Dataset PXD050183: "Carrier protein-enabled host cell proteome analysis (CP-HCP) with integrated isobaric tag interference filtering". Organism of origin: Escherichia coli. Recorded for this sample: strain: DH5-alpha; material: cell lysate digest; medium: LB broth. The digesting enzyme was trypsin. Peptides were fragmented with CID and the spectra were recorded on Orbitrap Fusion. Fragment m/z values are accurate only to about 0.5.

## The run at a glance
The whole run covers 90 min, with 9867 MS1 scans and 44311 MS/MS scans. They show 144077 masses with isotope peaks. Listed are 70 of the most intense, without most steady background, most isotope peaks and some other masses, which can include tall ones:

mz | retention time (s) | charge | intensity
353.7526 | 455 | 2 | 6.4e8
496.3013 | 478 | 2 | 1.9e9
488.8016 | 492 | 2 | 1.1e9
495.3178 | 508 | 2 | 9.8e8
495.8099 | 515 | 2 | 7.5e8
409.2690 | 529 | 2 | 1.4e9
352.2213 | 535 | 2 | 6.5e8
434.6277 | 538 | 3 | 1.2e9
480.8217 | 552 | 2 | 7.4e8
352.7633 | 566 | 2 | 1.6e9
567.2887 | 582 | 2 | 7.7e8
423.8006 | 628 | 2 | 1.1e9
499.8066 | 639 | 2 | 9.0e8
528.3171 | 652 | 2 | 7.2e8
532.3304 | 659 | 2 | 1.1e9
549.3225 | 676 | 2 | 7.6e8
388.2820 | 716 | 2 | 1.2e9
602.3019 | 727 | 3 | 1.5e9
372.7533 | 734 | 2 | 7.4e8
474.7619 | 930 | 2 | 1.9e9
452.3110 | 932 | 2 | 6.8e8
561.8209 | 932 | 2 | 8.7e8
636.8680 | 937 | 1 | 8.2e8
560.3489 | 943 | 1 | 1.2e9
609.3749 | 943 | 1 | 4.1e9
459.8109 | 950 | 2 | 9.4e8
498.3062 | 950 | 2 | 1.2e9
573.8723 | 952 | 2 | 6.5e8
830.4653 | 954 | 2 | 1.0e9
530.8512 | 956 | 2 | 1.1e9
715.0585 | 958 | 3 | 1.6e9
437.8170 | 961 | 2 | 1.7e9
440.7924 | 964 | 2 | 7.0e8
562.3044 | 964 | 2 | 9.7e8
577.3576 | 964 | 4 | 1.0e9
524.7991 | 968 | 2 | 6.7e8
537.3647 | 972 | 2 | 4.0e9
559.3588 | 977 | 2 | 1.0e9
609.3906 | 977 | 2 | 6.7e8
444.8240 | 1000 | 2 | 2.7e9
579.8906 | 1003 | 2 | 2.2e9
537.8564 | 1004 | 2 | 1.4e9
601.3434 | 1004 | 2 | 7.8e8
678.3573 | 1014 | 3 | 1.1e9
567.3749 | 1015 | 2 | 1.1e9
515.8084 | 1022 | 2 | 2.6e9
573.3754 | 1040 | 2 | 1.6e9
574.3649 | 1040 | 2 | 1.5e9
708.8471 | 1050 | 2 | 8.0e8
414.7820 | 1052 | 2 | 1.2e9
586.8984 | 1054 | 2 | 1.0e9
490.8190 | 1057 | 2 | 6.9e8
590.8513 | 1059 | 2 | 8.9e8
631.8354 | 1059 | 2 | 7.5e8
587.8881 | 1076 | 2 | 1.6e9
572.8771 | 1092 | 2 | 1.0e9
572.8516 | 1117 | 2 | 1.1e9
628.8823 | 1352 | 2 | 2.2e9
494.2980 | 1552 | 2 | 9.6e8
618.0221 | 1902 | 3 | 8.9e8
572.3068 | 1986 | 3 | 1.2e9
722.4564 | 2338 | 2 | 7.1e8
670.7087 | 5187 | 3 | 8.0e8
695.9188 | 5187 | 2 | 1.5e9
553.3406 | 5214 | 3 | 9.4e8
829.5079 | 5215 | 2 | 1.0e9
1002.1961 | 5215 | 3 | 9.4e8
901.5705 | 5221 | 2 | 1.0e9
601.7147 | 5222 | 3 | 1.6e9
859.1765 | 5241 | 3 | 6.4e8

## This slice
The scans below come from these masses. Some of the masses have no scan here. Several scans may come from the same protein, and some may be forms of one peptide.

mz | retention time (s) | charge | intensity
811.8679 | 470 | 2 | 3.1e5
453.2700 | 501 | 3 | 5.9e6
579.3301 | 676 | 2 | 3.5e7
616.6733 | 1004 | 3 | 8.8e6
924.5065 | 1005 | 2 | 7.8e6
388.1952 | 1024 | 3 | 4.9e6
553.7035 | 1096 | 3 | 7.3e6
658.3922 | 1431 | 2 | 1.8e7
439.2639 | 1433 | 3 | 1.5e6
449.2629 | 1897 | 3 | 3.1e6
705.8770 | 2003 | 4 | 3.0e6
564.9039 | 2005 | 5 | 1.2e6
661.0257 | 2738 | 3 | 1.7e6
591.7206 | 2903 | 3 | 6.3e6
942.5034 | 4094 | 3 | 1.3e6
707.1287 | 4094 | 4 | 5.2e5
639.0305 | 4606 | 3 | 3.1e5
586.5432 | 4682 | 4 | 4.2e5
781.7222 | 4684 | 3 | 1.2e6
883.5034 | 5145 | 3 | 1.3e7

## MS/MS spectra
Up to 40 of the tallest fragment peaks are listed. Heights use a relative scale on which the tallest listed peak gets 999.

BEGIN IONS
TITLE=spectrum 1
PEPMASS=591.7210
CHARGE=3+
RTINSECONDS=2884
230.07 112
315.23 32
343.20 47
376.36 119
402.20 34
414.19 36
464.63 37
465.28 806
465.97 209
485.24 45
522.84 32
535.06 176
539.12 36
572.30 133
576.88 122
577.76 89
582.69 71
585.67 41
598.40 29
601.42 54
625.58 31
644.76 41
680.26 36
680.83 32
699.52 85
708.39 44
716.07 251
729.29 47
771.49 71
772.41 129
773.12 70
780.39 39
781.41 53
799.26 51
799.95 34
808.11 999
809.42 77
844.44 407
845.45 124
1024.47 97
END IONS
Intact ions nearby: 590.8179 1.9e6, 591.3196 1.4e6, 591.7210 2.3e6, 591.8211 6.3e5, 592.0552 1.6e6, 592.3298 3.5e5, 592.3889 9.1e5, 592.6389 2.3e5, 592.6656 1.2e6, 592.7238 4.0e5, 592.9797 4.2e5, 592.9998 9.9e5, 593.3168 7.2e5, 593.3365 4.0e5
Possible peptides:
* [TMT6plex]-IAALMDK[TMT6plex]PVK[TMT6plex], probability 99%
Fragment ions: a1 (315.23); b1 (343.20); y1 (376.36); b2 (414.19); y4^2 (465.28); b3 (485.24); y5^2 (522.84); y3 (572.30); precursor-H2O^3 (585.67); b4 (598.40); b7^2 (601.42); y7^2 (644.76); y8^2 (680.83); b9^2 (699.52); y9^2 (716.07); b5 (729.29); b6 (844.44); b6 iso1 (845.45)

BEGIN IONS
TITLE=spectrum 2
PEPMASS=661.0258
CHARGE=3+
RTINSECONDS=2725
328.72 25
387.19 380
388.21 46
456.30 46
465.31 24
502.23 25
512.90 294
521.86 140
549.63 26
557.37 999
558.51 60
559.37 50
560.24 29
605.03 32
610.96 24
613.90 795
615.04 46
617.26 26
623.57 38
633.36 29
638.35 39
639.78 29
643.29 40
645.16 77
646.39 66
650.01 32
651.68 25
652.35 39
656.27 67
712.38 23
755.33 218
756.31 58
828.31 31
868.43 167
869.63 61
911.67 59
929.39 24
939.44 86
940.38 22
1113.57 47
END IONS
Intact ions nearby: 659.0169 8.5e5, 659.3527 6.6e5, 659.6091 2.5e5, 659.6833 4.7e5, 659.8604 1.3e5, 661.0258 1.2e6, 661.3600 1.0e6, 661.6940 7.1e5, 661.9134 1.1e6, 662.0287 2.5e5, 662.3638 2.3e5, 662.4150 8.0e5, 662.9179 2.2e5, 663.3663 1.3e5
Possible peptides:
* [TMT6plex]-NDLQGATLAIVPGDPDR, probability 99%
Fragment ions: y6^2 (328.72); y3 (387.19); y3 iso1 (388.21); y4 (502.23); b8-H2O^2 (512.90); b8^2 (521.86); b9^2 (557.37); b10^2 (613.90); y6-H2O (638.35); y6 (656.27); y7 (755.33); y7 iso1 (756.31); b6 (828.31); y8 (868.43); b7 (929.39); y9 (939.44); y9 iso1 (940.38); b9 (1113.57)

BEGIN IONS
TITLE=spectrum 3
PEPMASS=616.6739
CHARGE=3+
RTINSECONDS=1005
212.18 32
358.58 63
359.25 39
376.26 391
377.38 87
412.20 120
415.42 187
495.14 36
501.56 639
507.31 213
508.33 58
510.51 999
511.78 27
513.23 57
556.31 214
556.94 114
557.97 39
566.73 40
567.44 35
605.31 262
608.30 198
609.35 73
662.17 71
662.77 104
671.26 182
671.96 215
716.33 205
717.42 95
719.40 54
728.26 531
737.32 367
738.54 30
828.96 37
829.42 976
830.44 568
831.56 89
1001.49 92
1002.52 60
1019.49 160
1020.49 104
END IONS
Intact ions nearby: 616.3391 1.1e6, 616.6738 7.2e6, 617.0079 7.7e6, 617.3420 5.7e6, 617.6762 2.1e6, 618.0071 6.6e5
Possible peptides:
* [TMT6plex]-TQQEIPNAETMK[TMT6plex], probability 99%
Fragment ions: y1-NH3 (359.25); y1 (376.26); y1 iso1 (377.38); b5^2 (415.42); y2 (507.31); y2 iso1 (508.33); y7^2 (510.51); b7-H2O^2 (511.78); b8^2 (556.31); y8^2 (566.73); y3 (608.30); y3 iso1 (609.35); b10-H2O^2 or b10-NH3^2 (662.77); b10^2 (671.26); b4 (716.33); b4 iso1 (717.42); y4-H2O (719.40); y4 (737.32); b5 (829.42); b5 iso1 (830.44); y7-H2O (1001.49); y7-H2O iso1 (1002.52); y7 (1019.49); y7 iso1 (1020.49)

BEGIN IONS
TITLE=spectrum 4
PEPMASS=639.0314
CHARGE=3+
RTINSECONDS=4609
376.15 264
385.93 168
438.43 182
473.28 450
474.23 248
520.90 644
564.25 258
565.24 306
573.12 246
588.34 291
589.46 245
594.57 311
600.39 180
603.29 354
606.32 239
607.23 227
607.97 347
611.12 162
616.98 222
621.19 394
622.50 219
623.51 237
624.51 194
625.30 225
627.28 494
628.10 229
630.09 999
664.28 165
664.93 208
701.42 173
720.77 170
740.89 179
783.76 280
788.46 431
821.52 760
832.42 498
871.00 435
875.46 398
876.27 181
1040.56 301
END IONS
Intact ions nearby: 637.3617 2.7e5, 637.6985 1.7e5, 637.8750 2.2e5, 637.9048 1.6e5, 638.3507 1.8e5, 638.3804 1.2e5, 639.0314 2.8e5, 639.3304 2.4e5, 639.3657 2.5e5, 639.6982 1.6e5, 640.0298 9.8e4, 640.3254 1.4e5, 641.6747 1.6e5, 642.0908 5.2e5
Possible peptides:
* [TMT6plex]-LGTSTVSPIELENAVR, probability 90%
Fragment ions: b7^2 (438.43); a3 (473.28); y9^2 (520.90); y10^2 (564.25); y5 or b4 (588.34); b10^2 (607.97); y12^2 or b11^2 (664.28); y6 (701.42); b6 (788.46); b14^2 (821.52); b15^2 (871.00); b7 (875.46); b7 iso1 (876.27); y9 (1040.56)

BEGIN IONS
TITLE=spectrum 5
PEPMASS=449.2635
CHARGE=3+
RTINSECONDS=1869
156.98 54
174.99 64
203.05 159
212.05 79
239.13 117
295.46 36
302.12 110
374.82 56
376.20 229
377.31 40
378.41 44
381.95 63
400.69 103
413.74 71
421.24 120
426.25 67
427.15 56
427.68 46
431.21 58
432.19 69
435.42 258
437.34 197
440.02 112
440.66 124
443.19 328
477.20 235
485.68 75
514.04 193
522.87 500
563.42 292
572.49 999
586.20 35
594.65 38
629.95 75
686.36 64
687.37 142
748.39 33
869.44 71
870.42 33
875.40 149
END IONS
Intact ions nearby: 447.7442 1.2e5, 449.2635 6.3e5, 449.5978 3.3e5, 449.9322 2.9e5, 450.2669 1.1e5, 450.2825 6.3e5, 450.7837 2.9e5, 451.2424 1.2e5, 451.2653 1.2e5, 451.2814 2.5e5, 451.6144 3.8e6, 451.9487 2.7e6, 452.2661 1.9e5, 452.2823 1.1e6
Possible peptides:
* SDVFHLGLTK[TMT6plex], probability 99%
Fragment ions: a2 (174.99); b2 (203.05); y2^2 (239.13); b3 (302.12); y1 (376.20); y1 iso1 (377.31); a4 (421.24); b8-H2O^2 (426.25); b4-H2O (431.21); b8^2 (435.42); precursor-H2O^3 (443.19); y2 or b9-H2O^2 (477.20); b9^2 (485.68); y7-H2O^2 (514.04); y7^2 (522.87); y8-H2O^2 (563.42); y8^2 (572.49); b5 (586.20); y9^2 (629.95); b8 (869.44); b8 iso1 (870.42)

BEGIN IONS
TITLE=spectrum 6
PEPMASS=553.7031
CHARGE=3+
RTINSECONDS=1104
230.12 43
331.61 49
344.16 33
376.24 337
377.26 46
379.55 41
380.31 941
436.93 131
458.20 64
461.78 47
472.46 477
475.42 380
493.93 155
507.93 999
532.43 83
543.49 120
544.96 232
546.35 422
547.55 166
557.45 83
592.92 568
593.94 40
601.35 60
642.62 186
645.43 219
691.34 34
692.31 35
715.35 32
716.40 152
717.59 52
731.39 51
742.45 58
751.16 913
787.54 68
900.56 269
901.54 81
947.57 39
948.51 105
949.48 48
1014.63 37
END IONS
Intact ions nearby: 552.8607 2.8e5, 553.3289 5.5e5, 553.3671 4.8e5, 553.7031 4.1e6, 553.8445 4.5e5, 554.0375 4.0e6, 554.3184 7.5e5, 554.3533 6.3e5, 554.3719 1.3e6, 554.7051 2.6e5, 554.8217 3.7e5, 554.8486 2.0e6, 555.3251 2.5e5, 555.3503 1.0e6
Possible peptides:
* [TMT6plex]-K[TMT6plex]GDLAAVAVK[TMT6plex], probability 99%
Fragment ions: y1 (376.24); y1 iso1 (377.26); b3^2 (380.31); b4^2 (436.93); y2-NH3 (458.20); b5^2 (472.46); y2 (475.42); b6^2 (507.93); y3 (546.35); b7^2 (557.45); b8^2 (592.92); b9^2 (642.62); y4 (645.43); y5 (716.40); y5 iso1 (717.59); a3 (731.39); b3-NH3 (742.45); y6 (787.54); y7 (900.56); y7 iso1 (901.54); b6 (1014.63)

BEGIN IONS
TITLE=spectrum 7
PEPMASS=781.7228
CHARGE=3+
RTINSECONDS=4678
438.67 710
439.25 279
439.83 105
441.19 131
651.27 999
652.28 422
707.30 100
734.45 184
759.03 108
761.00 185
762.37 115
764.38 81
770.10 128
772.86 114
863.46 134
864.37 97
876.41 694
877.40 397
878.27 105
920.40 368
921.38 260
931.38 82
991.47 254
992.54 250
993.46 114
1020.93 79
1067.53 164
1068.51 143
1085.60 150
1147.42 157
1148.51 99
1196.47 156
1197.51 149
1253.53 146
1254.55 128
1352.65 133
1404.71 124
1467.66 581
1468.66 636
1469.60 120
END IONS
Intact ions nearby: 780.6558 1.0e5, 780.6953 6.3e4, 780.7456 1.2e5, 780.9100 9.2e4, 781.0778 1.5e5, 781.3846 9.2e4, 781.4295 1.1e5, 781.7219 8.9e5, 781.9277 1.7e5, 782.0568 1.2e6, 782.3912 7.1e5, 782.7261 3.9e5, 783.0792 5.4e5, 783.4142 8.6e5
Possible peptides:
* [TMT6plex]-LDFEEGFEGVDPQPLHER, probability 99%
Fragment ions: y7^2 (438.67); y3 (441.19); y5 (651.27); y5 iso1 (652.28); b4 or b11^2 (734.45); y6-NH3 (762.37); b5 (863.46); y7 (876.41); y7 iso1 (877.40); b6 (920.40); b6 iso1 (921.38); y8 (991.47); b16^2 (1020.93); b7 (1067.53); y10 (1147.42); y10 iso1 (1148.51); b8 (1196.47); b8 iso1 (1197.51); b9 (1253.53); b9 iso1 (1254.55); b10 (1352.65); b11 (1467.66); b11 iso1 (1468.66)

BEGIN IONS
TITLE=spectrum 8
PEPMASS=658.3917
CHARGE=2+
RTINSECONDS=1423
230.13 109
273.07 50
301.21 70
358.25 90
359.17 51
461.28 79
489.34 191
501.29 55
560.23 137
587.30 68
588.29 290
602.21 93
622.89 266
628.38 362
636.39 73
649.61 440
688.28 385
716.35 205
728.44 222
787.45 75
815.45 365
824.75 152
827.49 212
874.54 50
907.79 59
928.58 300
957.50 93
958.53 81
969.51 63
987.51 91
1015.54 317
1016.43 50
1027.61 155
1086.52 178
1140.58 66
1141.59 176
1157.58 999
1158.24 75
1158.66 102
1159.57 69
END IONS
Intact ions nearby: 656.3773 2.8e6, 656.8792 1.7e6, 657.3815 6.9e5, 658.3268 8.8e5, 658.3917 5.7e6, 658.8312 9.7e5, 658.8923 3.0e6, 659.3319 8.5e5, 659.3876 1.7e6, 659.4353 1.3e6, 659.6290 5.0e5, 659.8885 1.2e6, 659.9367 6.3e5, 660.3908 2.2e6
Possible peptides:
* [TMT6plex]-AGMVAGVIVNR, probability 99%
Fragment ions: a1 (273.07); b1 (301.21); b2 (358.25); a3 (461.28); b3 (489.34); y4 (501.29); a4 (560.23); b4 (588.29); precursor-H2O^2 (649.61); b6 (716.35); y7 (728.44); a7 (787.45); b7 (815.45); y8 (827.49); b8 (928.58); y9 (958.53); y10 (1015.54); y10 iso1 (1016.43); b9 (1027.61); b10 (1141.59)

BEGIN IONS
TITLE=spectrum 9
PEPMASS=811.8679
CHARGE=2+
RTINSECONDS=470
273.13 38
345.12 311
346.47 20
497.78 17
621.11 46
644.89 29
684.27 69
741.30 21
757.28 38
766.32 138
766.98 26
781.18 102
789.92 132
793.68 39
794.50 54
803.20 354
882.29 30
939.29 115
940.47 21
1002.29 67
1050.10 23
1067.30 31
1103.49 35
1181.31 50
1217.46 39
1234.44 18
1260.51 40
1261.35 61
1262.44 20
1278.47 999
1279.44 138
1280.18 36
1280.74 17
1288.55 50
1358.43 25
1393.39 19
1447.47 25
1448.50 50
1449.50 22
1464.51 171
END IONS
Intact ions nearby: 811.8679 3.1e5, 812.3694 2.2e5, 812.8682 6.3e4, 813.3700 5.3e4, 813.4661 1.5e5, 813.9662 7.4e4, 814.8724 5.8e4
Possible peptides:
* [TMT6plex]-DPNQGTC[Carbamidomethyl]TNAC[Carbamidomethyl]R, probability 99%
Fragment ions: b1 (345.12); y5 (621.11); b4 (684.27); b5 (741.30); y6 (781.18); precursor-H2O^2 (803.20); y7 (882.29); y8 (939.29); y8 iso1 (940.47); b7 (1002.29); y9 (1067.30); b8 (1103.49); y10 (1181.31); b9 (1217.46); y11-NH3 (1261.35); y11-NH3 iso1 (1262.44); y11 (1278.47); y11 iso1 (1279.44); b10 (1288.55); b11 (1448.50); b11 iso1 (1449.50)

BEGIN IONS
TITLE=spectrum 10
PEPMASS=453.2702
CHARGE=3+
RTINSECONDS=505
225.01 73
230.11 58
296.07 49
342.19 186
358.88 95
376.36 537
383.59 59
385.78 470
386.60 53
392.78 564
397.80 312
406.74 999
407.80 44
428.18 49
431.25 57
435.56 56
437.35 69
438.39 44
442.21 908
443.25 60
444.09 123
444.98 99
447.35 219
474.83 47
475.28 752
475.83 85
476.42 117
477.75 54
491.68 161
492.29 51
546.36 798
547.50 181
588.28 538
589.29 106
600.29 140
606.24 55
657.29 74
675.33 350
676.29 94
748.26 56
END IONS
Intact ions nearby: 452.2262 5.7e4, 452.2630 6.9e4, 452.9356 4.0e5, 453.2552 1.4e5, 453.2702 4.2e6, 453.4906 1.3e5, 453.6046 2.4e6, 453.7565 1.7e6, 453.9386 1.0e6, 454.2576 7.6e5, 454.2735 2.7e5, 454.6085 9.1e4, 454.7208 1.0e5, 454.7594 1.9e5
Possible peptides:
* [TMT6plex]-QTESHAVK[TMT6plex], probability 99%
Fragment ions: y4^2 (342.19); y1 (376.36); y5^2 (385.78); b5-H2O^2 (397.80); b5^2 (406.74); a2 (431.25); b6^2 (442.21); precursor-H2O^3 (447.35); y2 (475.28); b7^2 or y7-H2O^2 (491.68); y3 (546.36); y3 iso1 (547.50); b3 (588.28); b3 iso1 (589.29); b4-H2O (657.29); b4 (675.33); b4 iso1 (676.29)

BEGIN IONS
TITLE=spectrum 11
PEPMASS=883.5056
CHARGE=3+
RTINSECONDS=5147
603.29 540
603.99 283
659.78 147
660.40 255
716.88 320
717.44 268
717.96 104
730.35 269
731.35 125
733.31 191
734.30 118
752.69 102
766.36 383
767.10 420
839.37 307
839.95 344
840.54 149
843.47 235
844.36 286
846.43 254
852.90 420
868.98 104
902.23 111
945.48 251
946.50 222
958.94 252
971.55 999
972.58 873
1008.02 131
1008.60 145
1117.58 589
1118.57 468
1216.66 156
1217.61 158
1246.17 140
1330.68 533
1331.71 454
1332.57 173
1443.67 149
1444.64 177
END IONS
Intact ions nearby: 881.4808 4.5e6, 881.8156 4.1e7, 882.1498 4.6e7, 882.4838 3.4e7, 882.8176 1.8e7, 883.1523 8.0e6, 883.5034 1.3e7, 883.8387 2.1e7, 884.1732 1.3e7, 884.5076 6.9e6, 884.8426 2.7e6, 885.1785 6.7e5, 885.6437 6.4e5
Possible peptides:
* [TMT6plex]-IGTTGAIQPHINVGDVLVTTASVR, probability 99%
Fragment ions: b10^2 (603.29); b11^2 (659.78); b12^2 (716.88); b6 (730.35); b6 iso1 (731.35); y7 (733.31); y7 iso1 (734.30); b13^2 (766.36); y16^2 (839.95); b7 (843.47); y8 (846.43); b15^2 (852.90); b16^2 (902.23); y9 (945.48); b17^2 (958.94); b8 (971.55); b18^2 (1008.02); y11 (1117.58); y11 iso1 (1118.57); y12 (1216.66); y13 (1330.68); y13 iso1 (1331.71); y14 (1443.67)

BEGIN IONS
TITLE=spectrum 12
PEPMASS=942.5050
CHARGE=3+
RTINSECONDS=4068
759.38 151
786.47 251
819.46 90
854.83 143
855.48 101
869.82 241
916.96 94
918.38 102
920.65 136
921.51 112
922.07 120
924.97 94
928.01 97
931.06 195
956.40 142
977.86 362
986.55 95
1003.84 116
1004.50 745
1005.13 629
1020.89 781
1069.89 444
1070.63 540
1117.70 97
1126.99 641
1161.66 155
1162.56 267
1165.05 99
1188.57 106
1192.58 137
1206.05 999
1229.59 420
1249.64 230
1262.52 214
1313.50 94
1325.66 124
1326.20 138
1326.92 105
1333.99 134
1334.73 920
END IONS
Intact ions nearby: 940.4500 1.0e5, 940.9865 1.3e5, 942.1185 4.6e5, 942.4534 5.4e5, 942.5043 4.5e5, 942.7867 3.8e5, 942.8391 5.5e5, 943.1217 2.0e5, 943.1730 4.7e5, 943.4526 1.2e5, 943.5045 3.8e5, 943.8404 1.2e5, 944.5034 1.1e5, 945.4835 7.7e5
Possible peptides:
* [TMT6plex]-VNTIEERPGGAANVAMNIASLGANAR, probability 90%
Fragment ions: y8 (759.38); b5 (786.47); b14^2 (819.46); b15^2 (854.83); b16^2 (920.65); y20^2 (956.40); b17^2 (977.86); y10 (986.55); y21^2 (1020.89); b19^2 (1069.89); y11 (1117.70); y12 (1188.57); y24^2 (1192.58); b25^2 (1326.20)

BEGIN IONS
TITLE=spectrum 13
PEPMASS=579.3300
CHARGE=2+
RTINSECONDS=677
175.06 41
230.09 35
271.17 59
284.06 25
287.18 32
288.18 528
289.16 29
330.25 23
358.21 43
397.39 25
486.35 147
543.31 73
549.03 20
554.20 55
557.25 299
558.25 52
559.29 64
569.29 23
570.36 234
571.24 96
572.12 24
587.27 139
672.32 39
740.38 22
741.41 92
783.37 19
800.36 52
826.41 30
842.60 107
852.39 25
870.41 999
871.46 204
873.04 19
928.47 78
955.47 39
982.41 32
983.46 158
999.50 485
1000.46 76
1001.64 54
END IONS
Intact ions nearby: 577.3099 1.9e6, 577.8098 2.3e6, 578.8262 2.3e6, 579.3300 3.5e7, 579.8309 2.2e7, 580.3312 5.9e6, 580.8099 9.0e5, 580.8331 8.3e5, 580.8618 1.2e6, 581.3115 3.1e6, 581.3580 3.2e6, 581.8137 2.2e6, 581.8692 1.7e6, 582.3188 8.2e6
Possible peptides:
* [TMT6plex]-GAQTPGELR, probability 99%
Fragment ions: y1 (175.06); y2-NH3 (271.17); b1 (287.18); y2 (288.18); a2 (330.25); b2 (358.21); b3 (486.35); y5-NH3 (554.20); a4 (559.29); b4-H2O (569.29); y5 (571.24); y5 iso1 (572.12); b4 (587.27); y6 (672.32); b6 (741.41); y7-NH3 (783.37); y7 (800.36); b7-H2O (852.39); b7 (870.41); y8 (871.46); a8 (955.47); b8 (983.46)

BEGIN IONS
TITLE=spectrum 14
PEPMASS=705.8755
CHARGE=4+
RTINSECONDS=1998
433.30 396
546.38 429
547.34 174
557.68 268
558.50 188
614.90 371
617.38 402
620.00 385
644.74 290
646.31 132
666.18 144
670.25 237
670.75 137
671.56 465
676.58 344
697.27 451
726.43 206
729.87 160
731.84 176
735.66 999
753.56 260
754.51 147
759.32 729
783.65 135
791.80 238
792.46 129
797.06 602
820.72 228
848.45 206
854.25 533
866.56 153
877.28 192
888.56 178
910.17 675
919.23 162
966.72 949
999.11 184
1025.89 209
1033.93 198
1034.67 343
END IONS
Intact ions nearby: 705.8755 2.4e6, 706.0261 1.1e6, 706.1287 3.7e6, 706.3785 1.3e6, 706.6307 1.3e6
Possible peptides:
* [TMT6plex]-NNEFNHENLQLGINEAHALGK[TMT6plex], probability 99%
Fragment ions: y2 (433.30); y3 (546.38); y3 iso1 (547.34); b7^2 (557.68); b8^2 (614.90); y4 (617.38); y10^2 (620.00); b9^2 (671.56); y11^2 (676.58); b10-H2O^2 (726.43); b10^2 or b17^3 (735.66); b18^3 (759.32); b11^2 (791.80); y13^2 or b19^3 (797.06); b12^2 or y20-H2O^3 (820.72); b5 (848.45); y14^2 (854.25); b13^2 (877.28); b16^2 (1033.93)

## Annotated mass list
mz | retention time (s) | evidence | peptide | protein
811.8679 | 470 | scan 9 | [TMT6plex]-DPNQGTC[Carbamidomethyl]TNAC[Carbamidomethyl]R | trhP
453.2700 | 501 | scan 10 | [TMT6plex]-QTESHAVK[TMT6plex] | udp
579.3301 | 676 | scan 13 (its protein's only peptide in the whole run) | [TMT6plex]-GAQTPGELR | yceH (rests on one peptide)
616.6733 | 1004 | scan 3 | [TMT6plex]-TQQEIPNAETMK[TMT6plex] | udp
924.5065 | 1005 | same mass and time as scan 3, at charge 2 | [TMT6plex]-TQQEIPNAETMK[TMT6plex] | udp
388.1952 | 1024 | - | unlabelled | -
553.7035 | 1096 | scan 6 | [TMT6plex]-K[TMT6plex]GDLAAVAVK[TMT6plex] | trhP
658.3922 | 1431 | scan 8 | [TMT6plex]-AGMVAGVIVNR | udp
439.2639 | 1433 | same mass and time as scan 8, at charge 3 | [TMT6plex]-AGMVAGVIVNR | udp
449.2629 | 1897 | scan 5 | SDVFHLGLTK[TMT6plex] | udp
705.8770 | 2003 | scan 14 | [TMT6plex]-NNEFNHENLQLGINEAHALGK[TMT6plex] | trhP
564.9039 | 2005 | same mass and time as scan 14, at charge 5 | [TMT6plex]-NNEFNHENLQLGINEAHALGK[TMT6plex] | trhP
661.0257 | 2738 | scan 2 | [TMT6plex]-NDLQGATLAIVPGDPDR | udp
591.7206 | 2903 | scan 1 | [TMT6plex]-IAALMDK[TMT6plex]PVK[TMT6plex] | udp
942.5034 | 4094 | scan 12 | [TMT6plex]-VNTIEERPGGAANVAMNIASLGANAR | hldE
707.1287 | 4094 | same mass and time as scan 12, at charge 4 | [TMT6plex]-VNTIEERPGGAANVAMNIASLGANAR | hldE
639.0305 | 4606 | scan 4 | [TMT6plex]-LGTSTVSPIELENAVR | hldE
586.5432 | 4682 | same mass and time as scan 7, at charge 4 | [TMT6plex]-LDFEEGFEGVDPQPLHER | hldE
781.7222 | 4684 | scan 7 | [TMT6plex]-LDFEEGFEGVDPQPLHER | hldE
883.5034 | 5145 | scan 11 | [TMT6plex]-IGTTGAIQPHINVGDVLVTTASVR | udp

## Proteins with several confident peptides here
- Scans 1, 2, 3, 5, 8, 10 and 11: 7 peptides of Uridine phosphorylase (udp, P12758). These scans cover residues 4-30, 34-43, 92-115 and 213-243 of its 253 residues.
- Scans 4, 7 and 12: 3 peptides of Bifunctional protein HldE (hldE, Q7AAQ7). These scans cover residues 43-68, 119-136 and 298-313 of its 477 residues.
- Scans 6, 9 and 14: 3 peptides of tRNA hydroxylation protein P (trhP, P76403). These scans cover residues 40-60, 187-198 and 371-380 of its 453 residues.